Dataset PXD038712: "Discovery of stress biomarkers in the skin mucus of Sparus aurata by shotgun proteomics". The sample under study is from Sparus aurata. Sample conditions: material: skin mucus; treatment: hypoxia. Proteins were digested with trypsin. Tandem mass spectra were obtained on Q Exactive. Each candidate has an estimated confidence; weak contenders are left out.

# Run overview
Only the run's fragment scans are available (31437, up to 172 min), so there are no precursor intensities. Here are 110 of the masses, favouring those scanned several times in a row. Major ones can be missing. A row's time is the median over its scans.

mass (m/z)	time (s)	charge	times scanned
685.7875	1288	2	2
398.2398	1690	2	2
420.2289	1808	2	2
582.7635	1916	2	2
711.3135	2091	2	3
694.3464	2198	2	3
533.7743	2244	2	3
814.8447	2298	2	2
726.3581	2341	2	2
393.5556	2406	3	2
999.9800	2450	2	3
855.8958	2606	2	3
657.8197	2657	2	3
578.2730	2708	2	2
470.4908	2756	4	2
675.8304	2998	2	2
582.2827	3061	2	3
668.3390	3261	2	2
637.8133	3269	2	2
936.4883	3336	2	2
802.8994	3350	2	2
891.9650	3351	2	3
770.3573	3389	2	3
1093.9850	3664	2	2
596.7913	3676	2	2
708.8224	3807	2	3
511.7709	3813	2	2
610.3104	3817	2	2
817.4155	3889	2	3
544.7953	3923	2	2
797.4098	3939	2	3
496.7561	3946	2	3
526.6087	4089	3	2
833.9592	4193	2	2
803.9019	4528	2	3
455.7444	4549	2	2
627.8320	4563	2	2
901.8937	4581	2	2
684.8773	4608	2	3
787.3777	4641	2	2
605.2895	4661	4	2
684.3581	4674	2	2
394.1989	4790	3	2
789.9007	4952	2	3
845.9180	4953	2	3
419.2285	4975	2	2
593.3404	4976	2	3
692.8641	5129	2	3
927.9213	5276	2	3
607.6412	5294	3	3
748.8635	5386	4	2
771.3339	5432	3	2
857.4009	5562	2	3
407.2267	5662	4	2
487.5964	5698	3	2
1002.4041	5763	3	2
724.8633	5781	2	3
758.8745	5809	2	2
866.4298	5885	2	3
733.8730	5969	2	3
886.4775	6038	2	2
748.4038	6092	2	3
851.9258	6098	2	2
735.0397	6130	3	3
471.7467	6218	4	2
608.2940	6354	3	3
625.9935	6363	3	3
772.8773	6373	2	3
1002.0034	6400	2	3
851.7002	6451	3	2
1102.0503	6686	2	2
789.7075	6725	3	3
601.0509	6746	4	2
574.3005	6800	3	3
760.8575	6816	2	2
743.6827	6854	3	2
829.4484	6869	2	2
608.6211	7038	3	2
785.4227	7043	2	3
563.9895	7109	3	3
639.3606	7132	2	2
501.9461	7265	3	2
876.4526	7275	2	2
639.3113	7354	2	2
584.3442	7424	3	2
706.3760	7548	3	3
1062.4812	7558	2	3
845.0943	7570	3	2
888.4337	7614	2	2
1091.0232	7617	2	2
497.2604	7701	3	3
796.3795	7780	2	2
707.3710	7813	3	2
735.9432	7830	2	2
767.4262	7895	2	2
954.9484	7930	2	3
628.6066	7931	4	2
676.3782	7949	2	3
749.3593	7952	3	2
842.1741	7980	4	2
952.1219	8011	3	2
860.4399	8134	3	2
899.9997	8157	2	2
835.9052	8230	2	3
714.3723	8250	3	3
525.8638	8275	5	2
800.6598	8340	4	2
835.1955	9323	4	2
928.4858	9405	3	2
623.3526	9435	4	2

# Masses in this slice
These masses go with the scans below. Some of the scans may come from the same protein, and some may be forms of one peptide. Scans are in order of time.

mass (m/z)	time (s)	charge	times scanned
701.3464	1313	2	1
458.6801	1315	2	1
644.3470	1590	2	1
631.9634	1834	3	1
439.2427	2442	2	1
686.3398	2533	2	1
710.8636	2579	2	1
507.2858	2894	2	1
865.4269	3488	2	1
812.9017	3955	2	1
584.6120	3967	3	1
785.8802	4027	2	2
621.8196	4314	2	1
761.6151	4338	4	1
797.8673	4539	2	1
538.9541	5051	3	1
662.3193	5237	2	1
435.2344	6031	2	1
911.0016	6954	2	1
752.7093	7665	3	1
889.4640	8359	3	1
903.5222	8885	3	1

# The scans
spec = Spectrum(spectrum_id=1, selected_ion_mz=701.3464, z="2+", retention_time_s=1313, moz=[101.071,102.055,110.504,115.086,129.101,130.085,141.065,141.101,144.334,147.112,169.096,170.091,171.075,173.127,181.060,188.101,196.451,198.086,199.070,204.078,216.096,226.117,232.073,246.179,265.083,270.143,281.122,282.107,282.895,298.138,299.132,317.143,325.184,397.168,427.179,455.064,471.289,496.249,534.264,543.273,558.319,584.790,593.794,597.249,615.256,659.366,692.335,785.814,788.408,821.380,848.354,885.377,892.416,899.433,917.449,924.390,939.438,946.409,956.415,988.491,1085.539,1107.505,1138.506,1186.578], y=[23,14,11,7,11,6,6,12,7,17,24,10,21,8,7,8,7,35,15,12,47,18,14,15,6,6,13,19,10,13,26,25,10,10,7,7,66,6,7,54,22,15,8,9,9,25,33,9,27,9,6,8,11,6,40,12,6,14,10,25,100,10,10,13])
Top candidate: QSTPAEETSPQVK (prob. 99%)
From: LIM domain and actin-binding protein 1-like (LOC115584052, A0A671YEX2)
Fragment ions:
ion	m/z
y1	147.11
y2	246.18
y4	471.29
y5	558.32
y6	659.37
y7	788.41
y8	917.45
y9	988.49
y10	1085.54
y10²⁺	543.27
y11	1186.58
y11²⁺	593.79
b2	216.10
b3	317.14
y1-H2O	129.10
y1-NH3	130.09
y8-H2O	899.43
y10-H2O²⁺	534.26
y11-H2O²⁺	584.79
b2-H2O	198.09
b2-NH3	199.07
b3-H2O	299.13
b4-NH3	397.17
b6-NH3	597.25
a1	101.07
a2	188.10
prec-H2O²⁺	692.34
PA-CO internal	141.10
PA internal	169.10
PQ internal	226.12
TPA internal	270.14
PAE internal	298.14
PQV internal	325.18
PAEE internal	427.18
PAEETS internal	615.26
E immonium	102.06

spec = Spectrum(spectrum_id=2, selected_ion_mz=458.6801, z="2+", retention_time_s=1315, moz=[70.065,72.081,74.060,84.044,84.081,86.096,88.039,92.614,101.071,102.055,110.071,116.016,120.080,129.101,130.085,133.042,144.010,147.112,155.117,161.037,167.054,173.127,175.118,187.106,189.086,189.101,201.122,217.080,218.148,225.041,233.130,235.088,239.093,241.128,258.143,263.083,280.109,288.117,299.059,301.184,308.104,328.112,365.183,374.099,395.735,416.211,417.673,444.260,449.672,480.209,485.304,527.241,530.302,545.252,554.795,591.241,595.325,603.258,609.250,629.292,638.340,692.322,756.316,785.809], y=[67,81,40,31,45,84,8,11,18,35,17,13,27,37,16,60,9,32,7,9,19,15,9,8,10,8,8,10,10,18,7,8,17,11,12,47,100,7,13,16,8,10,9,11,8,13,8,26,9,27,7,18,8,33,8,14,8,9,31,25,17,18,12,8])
Top candidate: C[+57.0215]FEDM[+15.9949]AK (prob. 99%)
From: High mobility group protein B2 (hmgb2b, A0A671UKL0)
Fragment ions:
ion	m/z
y1	147.11
y2	218.15
y3	365.18
y4	480.21
y5	609.25
y6	756.32
b2	308.10
y1-H2O	129.10
y1-NH3	130.09
y2-NH3	201.12
y3-CH4SO	301.18
y4-CH4SO	416.21
y5-CH4SO	545.25
y5-H2O	591.24
y6-CH4SO	692.32
a1	133.04
a2	280.11
prec-H2O²⁺	449.67
E-H2O immonium	84.04
K-NH3 immonium	84.08
D immonium	88.04
E immonium	102.06
F immonium	120.08

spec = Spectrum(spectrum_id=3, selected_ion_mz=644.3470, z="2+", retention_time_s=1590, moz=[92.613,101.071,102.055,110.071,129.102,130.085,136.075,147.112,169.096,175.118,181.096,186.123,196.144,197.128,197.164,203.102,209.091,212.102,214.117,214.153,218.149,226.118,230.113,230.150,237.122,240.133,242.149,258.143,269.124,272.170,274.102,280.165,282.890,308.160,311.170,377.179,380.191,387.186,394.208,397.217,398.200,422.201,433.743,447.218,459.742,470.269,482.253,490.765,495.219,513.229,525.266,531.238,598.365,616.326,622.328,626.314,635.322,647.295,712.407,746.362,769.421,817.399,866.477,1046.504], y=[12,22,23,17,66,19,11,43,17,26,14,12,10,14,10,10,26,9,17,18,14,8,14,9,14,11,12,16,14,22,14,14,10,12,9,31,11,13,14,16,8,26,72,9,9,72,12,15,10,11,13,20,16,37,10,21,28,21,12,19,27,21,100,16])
Top candidate: [-17.0265]-QPVNPGNKPTPR (prob. 99%)
From: Nucleoprotein TPR (TPR, A0A671WMD6)
Fragment ions:
ion	m/z
y1	175.12
y2	272.17
y4	470.27
y5	598.37
y6	712.41
y7	769.42
y8	866.48
y8²⁺	433.74
y9²⁺	490.77
b2	209.09
b3	308.16
b4	422.20
y9-NH3²⁺	482.25
a2	181.10
a3	280.17
a4	394.21
NPG internal	269.12
PVN internal	311.17
PGNK internal	397.22
Q immonium	101.07

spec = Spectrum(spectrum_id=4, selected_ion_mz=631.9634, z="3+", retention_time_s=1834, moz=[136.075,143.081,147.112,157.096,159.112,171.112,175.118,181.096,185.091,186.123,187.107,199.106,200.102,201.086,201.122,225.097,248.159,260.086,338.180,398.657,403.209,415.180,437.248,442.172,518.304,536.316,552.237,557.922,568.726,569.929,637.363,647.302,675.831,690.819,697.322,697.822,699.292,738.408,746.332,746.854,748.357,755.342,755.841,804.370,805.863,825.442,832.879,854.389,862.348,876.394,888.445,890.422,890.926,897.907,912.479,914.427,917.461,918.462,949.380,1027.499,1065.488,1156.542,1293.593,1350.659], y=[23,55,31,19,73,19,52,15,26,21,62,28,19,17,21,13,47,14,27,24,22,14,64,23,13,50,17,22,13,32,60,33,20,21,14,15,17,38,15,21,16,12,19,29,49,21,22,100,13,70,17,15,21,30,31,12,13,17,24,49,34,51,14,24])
Top candidate: VSPTESHEDSSTTVVYR (prob. 99%)
From: glutaminase (glsb, A0A671V2R4)
Fragment ions:
ion	m/z
y1	175.12
y2	338.18
y3	437.25
y4	536.32
y5	637.36
y6	738.41
y7	825.44
y8	912.48
y9	1027.50
y10	1156.54
y11	1293.59
y11²⁺	647.30
y12²⁺	690.82
y13²⁺	755.34
y14²⁺	805.86
y15²⁺	854.39
y15³⁺	569.93
y16²⁺	897.91
b2	187.11
y4-H2O	518.30
y13-H2O²⁺	746.33
a2	159.11
SP-CO internal	157.10
PT-CO internal	171.11
PT-H2O internal	181.10
SP internal	185.09
PT internal	199.11
TV internal	201.12
SH internal	225.10
SPTE internal	415.18
PTESH internal	552.24
Y immonium	136.08
y13²⁺ 13C	755.84

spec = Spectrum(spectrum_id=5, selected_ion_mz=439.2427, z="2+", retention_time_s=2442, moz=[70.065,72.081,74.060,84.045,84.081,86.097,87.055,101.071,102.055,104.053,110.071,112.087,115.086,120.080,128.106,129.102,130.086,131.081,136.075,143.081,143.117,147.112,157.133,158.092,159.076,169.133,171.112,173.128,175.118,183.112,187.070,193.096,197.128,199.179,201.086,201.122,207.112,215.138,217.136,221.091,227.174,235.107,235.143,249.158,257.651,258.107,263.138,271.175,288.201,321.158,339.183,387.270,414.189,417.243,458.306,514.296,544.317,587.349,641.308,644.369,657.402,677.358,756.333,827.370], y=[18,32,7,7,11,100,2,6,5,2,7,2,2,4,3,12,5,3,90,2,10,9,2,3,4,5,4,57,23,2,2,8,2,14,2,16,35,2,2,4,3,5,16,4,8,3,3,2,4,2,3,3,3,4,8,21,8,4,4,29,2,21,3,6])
Top candidate: TVYPLER (prob. 80%)
From: LIM domain and actin-binding protein 1-like (LOC115584052, A0A671YEX2), if the peptide is right
Fragment ions:
ion	m/z
y1	175.12
y3	417.24
y4	514.30
y4²⁺	257.65
y5	677.36
y5²⁺	339.18
b2	201.12
y1-NH3	158.09
b2-H2O	183.11
a1	74.06
a2	173.13
VY-CO internal	235.14
VY internal	263.14
P immonium	70.07
V immonium	72.08
E-H2O immonium	84.05
L/I immonium	86.10
E immonium	102.06
R-NH3 immonium	112.09
Y immonium	136.08

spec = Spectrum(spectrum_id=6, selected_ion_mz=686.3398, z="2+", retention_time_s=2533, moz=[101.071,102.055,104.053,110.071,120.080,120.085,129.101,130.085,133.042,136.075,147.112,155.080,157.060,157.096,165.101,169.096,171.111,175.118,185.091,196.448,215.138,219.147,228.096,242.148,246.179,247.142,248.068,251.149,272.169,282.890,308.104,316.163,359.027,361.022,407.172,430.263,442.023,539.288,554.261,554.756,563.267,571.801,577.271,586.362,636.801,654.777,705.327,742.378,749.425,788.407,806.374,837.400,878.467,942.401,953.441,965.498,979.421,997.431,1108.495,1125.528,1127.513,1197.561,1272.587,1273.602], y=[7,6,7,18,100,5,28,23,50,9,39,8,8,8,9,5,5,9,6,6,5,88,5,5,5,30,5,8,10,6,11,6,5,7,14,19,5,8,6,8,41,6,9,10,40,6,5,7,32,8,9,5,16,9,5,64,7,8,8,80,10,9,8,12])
Top candidate: VFC[+57.0215]SEYRPSVK (prob. 99%)
From: High mobility group protein B2 (hmgb2b, A0A671UKL0)
Fragment ions:
ion	m/z
y1	147.11
y2	246.18
y4	430.26
y5	586.36
y6	749.43
y7	878.47
y8	965.50
y9	1125.53
y9²⁺	563.27
y10	1272.59
y10²⁺	636.80
b2	247.14
b3	407.17
b7	942.40
y1-H2O	129.10
y1-NH3	130.09
y9-H2O²⁺	554.26
y9-NH3²⁺	554.76
a2	219.15
PS-CO internal	157.10
PS internal	185.09
C[+57.0215]S internal	248.07
FC[+57.0215] internal	308.10
E immonium	102.06
F immonium	120.08
C(cam) immonium	133.04
Y immonium	136.08

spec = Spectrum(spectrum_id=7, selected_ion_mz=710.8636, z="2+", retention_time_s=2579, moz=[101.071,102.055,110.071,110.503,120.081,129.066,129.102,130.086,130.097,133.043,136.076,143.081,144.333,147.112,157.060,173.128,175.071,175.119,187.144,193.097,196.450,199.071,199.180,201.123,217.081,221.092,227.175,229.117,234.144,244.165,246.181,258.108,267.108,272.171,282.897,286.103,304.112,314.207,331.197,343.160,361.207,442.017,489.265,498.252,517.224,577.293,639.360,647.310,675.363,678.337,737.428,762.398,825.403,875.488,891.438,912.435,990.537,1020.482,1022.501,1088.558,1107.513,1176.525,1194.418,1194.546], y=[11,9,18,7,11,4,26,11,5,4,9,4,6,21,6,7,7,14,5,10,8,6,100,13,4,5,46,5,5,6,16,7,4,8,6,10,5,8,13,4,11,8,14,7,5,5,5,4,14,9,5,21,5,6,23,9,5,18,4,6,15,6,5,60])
Top candidate: LLSSEESSVQDVK (prob. 99%)
From: Chromodomain-helicase-DNA-binding protein 1-like (CHD1L, A0A671WCL4)
Fragment ions:
ion	m/z
y1	147.11
y2	246.18
y3	361.21
y4	489.27
y6	675.36
y7	762.40
y8	891.44
y9	1020.48
y10	1107.51
y11	1194.55
b2	227.18
b3	314.21
y1-H2O	129.10
y1-NH3	130.09
y11-H2O	1176.53
a2	199.18
SS-H2O internal	157.06
LS-CO internal	173.13
SS internal	175.07
SE-H2O internal	199.07
LS internal	201.12
SE internal	217.08
SSE-H2O internal	286.10
SSE internal	304.11
VQD internal	343.16
Q immonium	101.07
E immonium	102.06

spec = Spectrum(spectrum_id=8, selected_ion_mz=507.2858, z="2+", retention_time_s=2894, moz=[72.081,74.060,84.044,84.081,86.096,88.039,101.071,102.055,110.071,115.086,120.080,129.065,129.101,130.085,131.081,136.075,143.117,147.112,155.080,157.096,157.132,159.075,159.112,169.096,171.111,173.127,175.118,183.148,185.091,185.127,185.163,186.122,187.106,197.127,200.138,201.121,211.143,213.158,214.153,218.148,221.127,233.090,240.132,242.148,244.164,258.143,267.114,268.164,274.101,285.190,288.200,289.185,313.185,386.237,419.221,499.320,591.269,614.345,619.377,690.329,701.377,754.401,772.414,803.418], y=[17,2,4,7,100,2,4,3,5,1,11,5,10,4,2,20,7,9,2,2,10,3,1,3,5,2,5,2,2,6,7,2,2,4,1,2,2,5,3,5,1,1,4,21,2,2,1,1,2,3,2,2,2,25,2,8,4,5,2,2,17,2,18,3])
Top candidate: AGLASDLPAAK (prob. 99%)
From: LIM domain and actin-binding protein 1-like (LOC115584052, A0A671YEX2)
Fragment ions:
ion	m/z
y1	147.11
y2	218.15
y3	289.19
y4	386.24
y5	499.32
y6	614.35
y7	701.38
y8	772.41
b2	129.07
b3	242.15
b4	313.19
y1-H2O	129.10
y1-NH3	130.09
y2-H2O	200.14
y2-NH3	201.12
y8-H2O	754.40
a2	101.07
a3	214.15
a4	285.19
AS-CO internal	131.08
GL-CO internal	143.12
LA-CO internal	157.13
AS internal	159.08
PA internal	169.10
GL internal	171.11
LP-CO internal	183.15
LA internal	185.13
LP internal	211.14
PAA internal	240.13
ASD internal	274.10
K-NH3 immonium	84.08
L/I immonium	86.10
D immonium	88.04

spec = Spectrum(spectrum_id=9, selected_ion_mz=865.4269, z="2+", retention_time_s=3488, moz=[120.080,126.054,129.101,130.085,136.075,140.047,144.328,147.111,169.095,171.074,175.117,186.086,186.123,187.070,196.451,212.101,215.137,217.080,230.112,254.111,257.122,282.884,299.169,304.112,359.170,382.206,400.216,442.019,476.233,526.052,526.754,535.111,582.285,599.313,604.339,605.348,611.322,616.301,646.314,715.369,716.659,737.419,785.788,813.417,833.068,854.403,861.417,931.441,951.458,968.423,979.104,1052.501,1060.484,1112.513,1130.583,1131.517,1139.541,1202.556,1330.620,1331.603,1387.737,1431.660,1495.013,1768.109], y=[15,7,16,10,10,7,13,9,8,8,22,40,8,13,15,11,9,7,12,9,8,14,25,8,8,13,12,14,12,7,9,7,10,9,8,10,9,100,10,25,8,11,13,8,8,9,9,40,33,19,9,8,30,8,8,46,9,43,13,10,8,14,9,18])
Top candidate: ANLTQAAESEVPSQER (prob. 90%)
From: RAB11 binding and LisH domain, coiled-coil and HEAT repeat containing (RELCH, A0A671VVC9)
Fragment ions:
ion	m/z
y1	175.12
y5	616.30
y6	715.37
y8	931.44
y9	1060.48
y10	1131.52
y11	1202.56
y12	1330.62
y13	1431.66
b2	186.09
b3	299.17
b4	400.22
b6	599.31
b4-H2O	382.21
b6-NH3	582.29
TQ-H2O internal	212.10
LT internal	215.14
ES internal	217.08
TQ internal	230.11

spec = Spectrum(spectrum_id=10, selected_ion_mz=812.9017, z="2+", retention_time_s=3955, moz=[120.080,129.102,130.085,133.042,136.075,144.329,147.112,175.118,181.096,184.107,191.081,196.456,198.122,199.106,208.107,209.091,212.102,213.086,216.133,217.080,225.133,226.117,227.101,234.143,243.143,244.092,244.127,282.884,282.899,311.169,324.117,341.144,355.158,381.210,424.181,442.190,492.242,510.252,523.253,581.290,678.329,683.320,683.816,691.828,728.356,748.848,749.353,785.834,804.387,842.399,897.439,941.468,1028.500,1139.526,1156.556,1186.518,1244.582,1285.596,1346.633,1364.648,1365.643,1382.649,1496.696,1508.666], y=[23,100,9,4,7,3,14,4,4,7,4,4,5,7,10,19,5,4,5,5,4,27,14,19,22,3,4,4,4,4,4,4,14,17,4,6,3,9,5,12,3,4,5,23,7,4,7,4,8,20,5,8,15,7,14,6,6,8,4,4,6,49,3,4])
Top candidate: KNPEQSVNFAEFSK (prob. 99%)
From: High mobility group protein B2 (hmgb2b, A0A671UKL0)
Fragment ions:
ion	m/z
y1	147.11
y2	234.14
y3	381.21
y4	510.25
y5	581.29
y6	728.36
y7	842.40
y8	941.47
y9	1028.50
y10	1156.56
y11	1285.60
y12	1382.65
y12²⁺	691.83
y13	1496.70
y13²⁺	748.85
b2	243.14
b8	897.44
b11	1244.58
y1-H2O	129.10
y1-NH3	130.09
y2-H2O	216.13
y4-H2O	492.24
y10-NH3	1139.53
y12-H2O	1364.65
y12-NH3²⁺	683.32
b2-H2O	225.13
b2-NH3	226.12
prec-NH3²⁺	804.39
NP-CO internal	184.11
PE-CO internal	199.11
PE-H2O internal	209.09
NP internal	212.10
PE internal	227.10
NPE internal	341.14
PEQ internal	355.16
PEQS internal	442.19
F immonium	120.08
y12-NH3²⁺ 13C	683.82
y12-H2O 13C	1365.64

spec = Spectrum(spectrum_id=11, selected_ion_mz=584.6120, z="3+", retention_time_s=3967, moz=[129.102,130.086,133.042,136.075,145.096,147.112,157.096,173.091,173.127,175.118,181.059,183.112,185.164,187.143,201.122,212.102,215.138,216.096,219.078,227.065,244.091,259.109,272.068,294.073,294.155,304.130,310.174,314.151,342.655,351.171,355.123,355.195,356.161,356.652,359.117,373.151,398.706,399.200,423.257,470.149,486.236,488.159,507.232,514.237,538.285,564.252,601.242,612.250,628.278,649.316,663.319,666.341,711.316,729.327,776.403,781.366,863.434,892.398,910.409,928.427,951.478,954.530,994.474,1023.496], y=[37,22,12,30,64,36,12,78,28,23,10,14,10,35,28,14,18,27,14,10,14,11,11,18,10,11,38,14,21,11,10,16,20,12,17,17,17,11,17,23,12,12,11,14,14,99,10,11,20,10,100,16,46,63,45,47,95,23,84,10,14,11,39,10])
Top candidate: VGHGYNTLEDQDLYK (prob. 99%)
From: Adenosine deaminase (ADA, A0A671UZQ4)
Fragment ions:
ion	m/z
y1	147.11
y2	310.17
y3	423.26
y4	538.29
y5	666.34
y6	781.37
y7	910.41
y8	1023.50
b2	157.10
b3	294.16
b4	351.17
b5	514.24
b6	628.28
b7	729.33
y1-NH3	130.09
y5-NH3	649.32
y7-H2O	892.40
b7-H2O	711.32
b7-H2O²⁺	356.16
b7-NH3²⁺	356.65
a2	129.10
DQD internal	359.12
EDQD internal	488.16
Y immonium	136.08
Likely co-fragmented peptide: TAMSLVGNMSR (2+, m/z 583.79): b2 173.09, y1 175.12, b3 304.13, y4 507.23, y5 564.25, y6 663.32, y7 776.40, y8 863.43, y9 994.47

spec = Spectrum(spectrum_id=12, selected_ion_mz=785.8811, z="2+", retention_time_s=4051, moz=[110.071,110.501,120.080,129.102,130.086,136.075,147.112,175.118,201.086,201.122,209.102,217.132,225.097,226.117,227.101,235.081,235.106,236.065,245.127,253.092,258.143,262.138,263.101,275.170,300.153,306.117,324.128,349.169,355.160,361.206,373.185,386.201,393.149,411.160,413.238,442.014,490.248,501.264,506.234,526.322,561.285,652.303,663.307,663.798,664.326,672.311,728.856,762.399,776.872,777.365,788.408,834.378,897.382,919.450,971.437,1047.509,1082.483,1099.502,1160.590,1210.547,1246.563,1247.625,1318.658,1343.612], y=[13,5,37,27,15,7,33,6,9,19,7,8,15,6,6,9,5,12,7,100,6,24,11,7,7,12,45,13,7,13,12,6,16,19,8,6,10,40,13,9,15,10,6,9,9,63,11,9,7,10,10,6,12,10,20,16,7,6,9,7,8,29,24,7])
Top candidate: DHASIQMNIAEVDK (prob. 99%)
From: 40S ribosomal protein S21 (RPS21, A0A671U2A1)
Fragment ions:
ion	m/z
y1	147.11
y2	262.14
y3	361.21
y4	490.25
y5	561.29
y7	788.41
y8	919.45
y9	1047.51
y10	1160.59
y11	1247.63
y12	1318.66
b2	253.09
b3	324.13
b4	411.16
b6	652.30
b8	897.38
b11	1210.55
y1-H2O	129.10
y1-NH3	130.09
b2-H2O	235.08
b3-H2O	306.12
b4-H2O	393.15
b5-H2O	506.23
a2	225.10
prec-H2O²⁺	776.87
prec-NH3²⁺	777.37
AE internal	201.09
SI internal	201.12
HA internal	209.10
AEV internal	300.15
IQM internal	373.19
IAEV internal	413.24
H immonium	110.07

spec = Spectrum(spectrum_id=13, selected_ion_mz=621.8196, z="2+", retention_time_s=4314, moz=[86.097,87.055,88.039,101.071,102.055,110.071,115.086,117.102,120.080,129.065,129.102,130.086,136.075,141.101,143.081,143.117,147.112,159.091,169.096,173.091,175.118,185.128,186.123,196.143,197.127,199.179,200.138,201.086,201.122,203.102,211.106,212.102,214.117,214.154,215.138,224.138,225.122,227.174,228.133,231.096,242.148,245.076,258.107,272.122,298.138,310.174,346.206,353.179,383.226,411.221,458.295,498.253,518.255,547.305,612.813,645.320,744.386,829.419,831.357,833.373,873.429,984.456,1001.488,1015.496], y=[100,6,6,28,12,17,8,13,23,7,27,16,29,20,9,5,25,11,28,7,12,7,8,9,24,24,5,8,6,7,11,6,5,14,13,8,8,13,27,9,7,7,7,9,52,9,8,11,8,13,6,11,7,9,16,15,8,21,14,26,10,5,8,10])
Top candidate: QLQEVFSTYK (prob. 99%)
From: Nucleoprotein TPR (TPR, A0A671WMD6)
Fragment ions:
ion	m/z
y1	147.11
y2	310.17
y3	411.22
y4	498.25
y5	645.32
y6	744.39
y7	873.43
y8	1001.49
b2	242.15
y1-H2O	129.10
y1-NH3	130.09
y8-NH3	984.46
b2-H2O	224.14
b2-NH3	225.12
b3-NH3	353.18
a1	101.07
a2	214.15
prec-H2O²⁺	612.81
L/I immonium	86.10
E immonium	102.06
F immonium	120.08
Y immonium	136.08

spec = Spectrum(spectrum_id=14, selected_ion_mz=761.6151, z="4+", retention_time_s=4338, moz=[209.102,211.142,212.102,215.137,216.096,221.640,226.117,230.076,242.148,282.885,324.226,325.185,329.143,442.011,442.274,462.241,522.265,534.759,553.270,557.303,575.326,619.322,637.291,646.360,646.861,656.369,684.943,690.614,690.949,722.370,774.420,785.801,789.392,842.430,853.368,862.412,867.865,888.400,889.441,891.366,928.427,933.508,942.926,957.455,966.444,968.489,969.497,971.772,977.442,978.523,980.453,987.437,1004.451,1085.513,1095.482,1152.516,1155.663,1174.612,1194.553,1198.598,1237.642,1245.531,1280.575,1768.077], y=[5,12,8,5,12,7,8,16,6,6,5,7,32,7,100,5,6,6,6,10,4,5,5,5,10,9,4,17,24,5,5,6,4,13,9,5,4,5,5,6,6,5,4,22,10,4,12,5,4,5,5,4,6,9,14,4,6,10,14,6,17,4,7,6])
Top candidate: LPNIHAQQGNSC[+57.0215]TSEHALQN[+0.9840]GEVDPAVR (prob. 99%)
From: Aminoacyl tRNA synthetase complex interacting multifunctional protein 2 (AIMP2, A0A671XE01)
Fragment ions:
ion	m/z
y4	442.27
y4²⁺	221.64
y5	557.30
y6	656.37
y8	842.43
y9	957.46
y10	1085.51
y11	1198.60
y16²⁺	862.41
y27³⁺	977.44
b2	211.14
b3	325.19
b5	575.33
b6	646.36
b7	774.42
PNIH internal	462.24

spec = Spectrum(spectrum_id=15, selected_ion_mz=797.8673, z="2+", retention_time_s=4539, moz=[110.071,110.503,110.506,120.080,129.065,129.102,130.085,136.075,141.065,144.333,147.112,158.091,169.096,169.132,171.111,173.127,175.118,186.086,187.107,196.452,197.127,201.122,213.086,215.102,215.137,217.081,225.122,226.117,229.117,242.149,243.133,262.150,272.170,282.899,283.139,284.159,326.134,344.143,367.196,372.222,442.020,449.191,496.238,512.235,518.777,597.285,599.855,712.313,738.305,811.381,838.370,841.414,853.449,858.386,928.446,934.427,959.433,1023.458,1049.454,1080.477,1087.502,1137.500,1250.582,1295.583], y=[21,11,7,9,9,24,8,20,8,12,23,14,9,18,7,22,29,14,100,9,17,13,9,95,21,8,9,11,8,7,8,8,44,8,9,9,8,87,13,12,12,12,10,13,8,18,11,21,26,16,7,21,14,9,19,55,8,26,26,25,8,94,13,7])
Top candidate: none found

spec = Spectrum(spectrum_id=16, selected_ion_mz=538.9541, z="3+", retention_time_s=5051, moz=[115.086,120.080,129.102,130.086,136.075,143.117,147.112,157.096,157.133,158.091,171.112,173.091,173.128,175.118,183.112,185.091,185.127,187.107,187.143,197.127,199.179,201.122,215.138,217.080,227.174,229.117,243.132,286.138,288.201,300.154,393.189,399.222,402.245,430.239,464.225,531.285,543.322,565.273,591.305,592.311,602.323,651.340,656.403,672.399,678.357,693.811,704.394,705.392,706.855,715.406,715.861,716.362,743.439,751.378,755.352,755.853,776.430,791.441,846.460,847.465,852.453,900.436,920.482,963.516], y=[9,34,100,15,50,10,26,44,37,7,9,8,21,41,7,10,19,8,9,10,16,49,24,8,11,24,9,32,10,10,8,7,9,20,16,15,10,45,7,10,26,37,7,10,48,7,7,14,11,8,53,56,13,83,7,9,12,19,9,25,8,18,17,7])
Top candidate: LAETRAEELAENLR (prob. 99%)
From: Nucleoprotein TPR (TPR, A0A671WMD6)
Fragment ions:
ion	m/z
y1	175.12
y2	288.20
y3	402.25
y4	531.29
y5	602.32
y6	715.41
y11²⁺	651.34
y12²⁺	715.86
y13²⁺	751.38
b2	185.13
b8	900.44
y1-NH3	158.09
y12-H2O²⁺	706.86
a2	157.13
y12²⁺ 13C	716.36

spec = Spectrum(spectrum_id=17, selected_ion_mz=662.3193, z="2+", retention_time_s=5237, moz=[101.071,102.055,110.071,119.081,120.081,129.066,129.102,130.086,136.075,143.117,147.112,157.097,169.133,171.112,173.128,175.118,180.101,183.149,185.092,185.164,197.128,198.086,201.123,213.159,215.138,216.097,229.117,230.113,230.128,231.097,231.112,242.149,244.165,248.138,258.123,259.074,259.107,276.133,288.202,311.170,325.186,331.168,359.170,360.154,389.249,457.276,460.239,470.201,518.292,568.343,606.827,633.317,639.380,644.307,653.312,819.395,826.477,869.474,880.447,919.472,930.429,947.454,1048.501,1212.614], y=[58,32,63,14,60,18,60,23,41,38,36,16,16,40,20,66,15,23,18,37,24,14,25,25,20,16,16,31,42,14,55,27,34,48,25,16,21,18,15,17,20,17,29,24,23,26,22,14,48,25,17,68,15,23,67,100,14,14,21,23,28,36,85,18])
Top candidate: QFTQWDETLR (prob. 99%)
From: Dynactin 3 (p22) (DCTN3, A0A671VMD5)
Fragment ions:
ion	m/z
y1	175.12
y2	288.20
y3	389.25
y4	518.29
y5	633.32
y6	819.40
y7	947.45
y8	1048.50
b2	276.13
y7-NH3	930.43
b2-H2O	258.12
b2-NH3	259.11
b3-H2O	359.17
b3-NH3	360.15
a1	101.07
a2	248.14
prec-H2O²⁺	653.31
TL-H2O internal	197.13
TL internal	215.14
TQ internal	230.11
ET internal	231.10
E immonium	102.06
F immonium	120.08

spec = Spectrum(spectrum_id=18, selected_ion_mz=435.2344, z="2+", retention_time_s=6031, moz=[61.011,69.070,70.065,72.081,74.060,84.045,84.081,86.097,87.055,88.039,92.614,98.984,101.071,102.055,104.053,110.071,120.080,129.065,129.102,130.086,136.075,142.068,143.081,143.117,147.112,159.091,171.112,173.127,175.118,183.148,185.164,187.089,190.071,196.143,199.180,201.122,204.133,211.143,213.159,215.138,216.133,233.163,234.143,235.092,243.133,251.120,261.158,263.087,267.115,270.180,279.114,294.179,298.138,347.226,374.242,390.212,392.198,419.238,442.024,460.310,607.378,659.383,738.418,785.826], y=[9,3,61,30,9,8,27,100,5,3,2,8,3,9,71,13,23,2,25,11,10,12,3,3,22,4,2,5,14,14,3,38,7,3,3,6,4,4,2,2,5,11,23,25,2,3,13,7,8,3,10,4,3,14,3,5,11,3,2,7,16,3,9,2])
Top candidate: MMFLLSK (prob. 99%)
From: Dynactin 3 (p22) (DCTN3, A0A671VMD5)
Fragment ions:
ion	m/z
y1	147.11
y2	234.14
y3	347.23
y4	460.31
y5	607.38
y6	738.42
b2	263.09
y1-H2O	129.10
y1-NH3	130.09
y2-H2O	216.13
a2	235.09
LS-CO internal	173.13
LS internal	201.12
FL-CO internal	233.16
MF-CO internal	251.12
FL internal	261.16
MF internal	279.11
FLL internal	374.24
MFL internal	392.20
K-NH3 immonium	84.08
L/I immonium	86.10
M immonium	104.05
F immonium	120.08

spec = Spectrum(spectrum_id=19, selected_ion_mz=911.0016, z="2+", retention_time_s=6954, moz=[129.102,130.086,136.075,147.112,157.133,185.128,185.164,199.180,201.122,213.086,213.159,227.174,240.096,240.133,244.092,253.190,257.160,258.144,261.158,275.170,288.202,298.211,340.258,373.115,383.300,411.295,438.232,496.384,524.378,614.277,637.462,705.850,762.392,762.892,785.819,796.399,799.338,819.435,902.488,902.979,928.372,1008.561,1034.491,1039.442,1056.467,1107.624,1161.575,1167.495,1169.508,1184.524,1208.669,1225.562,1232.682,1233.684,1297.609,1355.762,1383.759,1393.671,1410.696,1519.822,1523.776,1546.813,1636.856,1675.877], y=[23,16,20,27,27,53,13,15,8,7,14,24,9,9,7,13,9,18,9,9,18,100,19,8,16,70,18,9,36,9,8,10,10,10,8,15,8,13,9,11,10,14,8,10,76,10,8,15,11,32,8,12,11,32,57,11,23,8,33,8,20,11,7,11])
Top candidate: LLAILQHSTQVEPSER (prob. 80%)
From: a variant or close relative of Cullin 7 (CUL7, A0A671YEL9), if the peptide is right
Fragment ions:
ion	m/z
y11	1297.61
y12	1410.70
y12²⁺	705.85
y13	1523.78
y13²⁺	762.39
b2	227.17
b3	298.21
b4	411.30
b5	524.38
y12-NH3	1393.67
a2	199.18
a4	383.30
a5	496.38
prec-NH3²⁺	902.49
y13²⁺ 13C	762.89

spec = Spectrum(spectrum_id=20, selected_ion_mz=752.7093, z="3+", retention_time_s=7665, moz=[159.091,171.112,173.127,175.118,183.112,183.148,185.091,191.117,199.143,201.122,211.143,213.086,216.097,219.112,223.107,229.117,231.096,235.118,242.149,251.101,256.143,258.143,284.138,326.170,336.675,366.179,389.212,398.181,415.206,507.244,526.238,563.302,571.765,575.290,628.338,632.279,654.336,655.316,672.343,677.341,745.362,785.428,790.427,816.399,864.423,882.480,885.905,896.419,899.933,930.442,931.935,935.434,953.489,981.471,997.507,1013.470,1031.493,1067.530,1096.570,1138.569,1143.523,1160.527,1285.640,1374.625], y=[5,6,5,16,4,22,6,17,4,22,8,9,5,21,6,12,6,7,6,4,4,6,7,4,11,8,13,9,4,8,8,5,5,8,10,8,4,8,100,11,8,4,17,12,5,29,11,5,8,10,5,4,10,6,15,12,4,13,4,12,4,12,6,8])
Top candidate: YSPHFLANTEVDPIPWNQK (prob. 99%)
From: Adenosine deaminase (ADA, A0A671UZQ4)
Fragment ions:
ion	m/z
y3	389.21
y4	575.29
y5	672.34
y5²⁺	336.68
y6	785.43
y7	882.48
y8	997.51
y9	1096.57
b2	251.10
b5	632.28
b6	745.36
b7	816.40
b8	930.44
b9	1031.49
b10	1160.53
b12	1374.63
y2-NH3	258.14
y5-NH3	655.32
b9-H2O	1013.47
b9-H2O²⁺	507.24
b10-H2O²⁺	571.77
a2	223.11
PI-CO internal	183.15
SP internal	185.09
EV-CO internal	201.12
PI internal	211.14
DP internal	213.09
NT internal	216.10
EV internal	229.12
TE internal	231.10
PH internal	235.12
PW-CO internal	256.14
PW internal	284.14
DPI internal	326.17
PWN internal	398.18
PWNQ internal	526.24
W immonium	159.09

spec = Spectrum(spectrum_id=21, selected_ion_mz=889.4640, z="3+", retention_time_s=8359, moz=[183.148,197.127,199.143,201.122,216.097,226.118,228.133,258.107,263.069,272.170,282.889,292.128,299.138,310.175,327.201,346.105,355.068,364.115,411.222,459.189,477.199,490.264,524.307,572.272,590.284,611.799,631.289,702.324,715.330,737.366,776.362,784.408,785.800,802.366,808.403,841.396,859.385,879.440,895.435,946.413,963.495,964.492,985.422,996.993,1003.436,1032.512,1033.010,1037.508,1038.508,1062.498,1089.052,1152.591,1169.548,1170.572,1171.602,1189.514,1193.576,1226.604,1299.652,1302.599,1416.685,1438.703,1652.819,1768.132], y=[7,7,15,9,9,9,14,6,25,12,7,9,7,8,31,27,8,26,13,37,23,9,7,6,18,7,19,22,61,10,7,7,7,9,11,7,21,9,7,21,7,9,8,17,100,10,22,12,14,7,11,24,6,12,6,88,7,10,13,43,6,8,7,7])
Top candidate: VVQYLAGANVSHQFPISEAMLTYK (prob. 90%)
From: Phosphofurin acidic cluster sorting protein 1-like (zmp:0000000755, A0A671VKM5)
Fragment ions:
ion	m/z
y2	310.18
y3	411.22
y4	524.31
y10	1152.59
y11	1299.65
y18²⁺	996.99
y19²⁺	1032.51
y20²⁺	1089.05
y21²⁺	1170.57
b2	199.14
b3	327.20
b4	490.26
y9-NH3	1038.51
y19²⁺ 13C	1033.01
Likely co-fragmented peptide: DM[+15.9949]TLLWGSGSPPC[+57.0215]WR (2+, m/z 889.90): b2 263.07, b3 364.12, b4 477.20, b5 590.28, y5 715.33, b6 776.36, y6 802.37, y7 859.39, y8 946.41, y9 1003.44, y10 1189.51, y11 1302.60

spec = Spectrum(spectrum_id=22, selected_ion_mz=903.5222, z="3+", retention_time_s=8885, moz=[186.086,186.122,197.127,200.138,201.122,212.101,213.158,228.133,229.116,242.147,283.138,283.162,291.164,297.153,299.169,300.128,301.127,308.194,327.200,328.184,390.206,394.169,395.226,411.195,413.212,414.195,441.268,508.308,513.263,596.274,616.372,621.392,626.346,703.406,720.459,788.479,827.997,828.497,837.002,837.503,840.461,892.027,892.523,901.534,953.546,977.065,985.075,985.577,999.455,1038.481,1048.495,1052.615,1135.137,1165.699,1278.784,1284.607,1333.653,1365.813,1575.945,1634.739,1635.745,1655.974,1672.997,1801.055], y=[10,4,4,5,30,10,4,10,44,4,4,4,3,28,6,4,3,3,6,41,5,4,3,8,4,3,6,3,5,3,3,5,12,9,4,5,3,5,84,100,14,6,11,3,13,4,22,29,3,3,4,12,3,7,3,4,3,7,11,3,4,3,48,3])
Top candidate: DIVINANPAQPPLSLLVLHSLLSQR (prob. 99%)
From: Aminoacyl tRNA synthetase complex interacting multifunctional protein 2 (AIMP2, A0A671XE01)
Fragment ions:
ion	m/z
y3	390.21
y5	616.37
y6	703.41
y7	840.46
y8	953.55
y9	1052.62
y10	1165.70
y11	1278.78
y12	1365.81
y14	1575.95
y14²⁺	788.48
y15	1673.00
y15²⁺	837.00
y16	1801.06
y18²⁺	985.08
b2	229.12
b3	328.18
b4	441.27
b6	626.35
y15-NH3	1655.97
y15-H2O²⁺	828.00
y15-NH3²⁺	828.50
y16-H2O²⁺	892.03
y16-NH3²⁺	892.52
a2	201.12
NA internal	186.09
IN-CO internal	200.14
NP internal	212.10
IV internal	213.16
IN internal	228.13
ANP internal	283.14
PAQ internal	297.15
INA internal	299.17
NAN internal	300.13
PPL internal	308.19
VIN internal	327.20
PPLS internal	395.23
NPAQ internal	411.20
INAN internal	413.21
PPLSL internal	508.31
PPLSLL internal	621.39
y15²⁺ 13C	837.50
y18²⁺ 13C	985.58

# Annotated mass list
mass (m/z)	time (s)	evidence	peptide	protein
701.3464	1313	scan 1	QSTPAEETSPQVK	LIM domain and actin-binding protein 1-like (A0A671YEX2)
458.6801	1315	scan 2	C[+57.0215]FEDM[+15.9949]AK	hmgb2b
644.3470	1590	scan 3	[-17.0265]-QPVNPGNKPTPR	TPR
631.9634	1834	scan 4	VSPTESHEDSSTTVVYR	glsb
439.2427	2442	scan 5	TVYPLER (uncertain)	LIM domain and actin-binding protein 1-like (A0A671YEX2), if the peptide is right
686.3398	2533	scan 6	VFC[+57.0215]SEYRPSVK	hmgb2b
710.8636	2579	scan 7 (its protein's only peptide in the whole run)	LLSSEESSVQDVK	CHD1L (rests on one peptide)
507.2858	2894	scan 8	AGLASDLPAAK	LIM domain and actin-binding protein 1-like (A0A671YEX2)
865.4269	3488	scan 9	ANLTQAAESEVPSQER	RELCH
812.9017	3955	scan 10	KNPEQSVNFAEFSK	hmgb2b
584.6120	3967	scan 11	VGHGYNTLEDQDLYK	ADA
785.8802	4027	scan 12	DHASIQMNIAEVDK	RPS21
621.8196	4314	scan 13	QLQEVFSTYK	TPR
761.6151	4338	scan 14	LPNIHAQQGNSC[+57.0215]TSEHALQN[+0.9840]GEVDPAVR	AIMP2
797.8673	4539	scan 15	unlabelled	-
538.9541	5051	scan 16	LAETRAEELAENLR	TPR
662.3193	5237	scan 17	QFTQWDETLR	DCTN3
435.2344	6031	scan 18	MMFLLSK	DCTN3
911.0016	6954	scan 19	LLAILQHSTQVEPSER (uncertain)	a variant or close relative of CUL7, if the peptide is right
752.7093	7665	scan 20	YSPHFLANTEVDPIPWNQK	ADA
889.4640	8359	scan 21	VVQYLAGANVSHQFPISEAMLTYK	Phosphofurin acidic cluster sorting protein 1-like (A0A671VKM5)
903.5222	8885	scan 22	DIVINANPAQPPLSLLVLHSLLSQR	AIMP2

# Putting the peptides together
- Scans 1 and 8: 2 peptides of LIM domain and actin-binding protein 1-like (LOC115584052, A0A671YEX2). These scans cover residues 248-258 and 394-406 of its 668 residues. Scan 5 may belong here too.
- Scans 2, 6 and 10: 3 peptides of High mobility group protein B2 (hmgb2b, A0A671UKL0). These scans cover residues 30-43, 59-65 and 106-116 of its 201 residues.
- Scans 3, 13 and 16: 3 peptides of Nucleoprotein TPR (TPR, A0A671WMD6). These scans cover residues 647-656, 908-921 and 1639-1650 of its 2277 residues.
- Scans 11 and 20: 2 peptides of Adenosine deaminase (ADA, A0A671UZQ4). These scans cover residues 175-193 and 308-322 of its 432 residues.
- Scans 14 and 22: 2 peptides of Aminoacyl tRNA synthetase complex interacting multifunctional protein 2 (AIMP2, A0A671XE01). These scans cover residues 25-52 and 123-147 of its 323 residues.
- Scans 17 and 18: 2 peptides of Dynactin 3 (p22) (DCTN3, A0A671VMD5). These scans cover residues 159-175 of its 187 residues.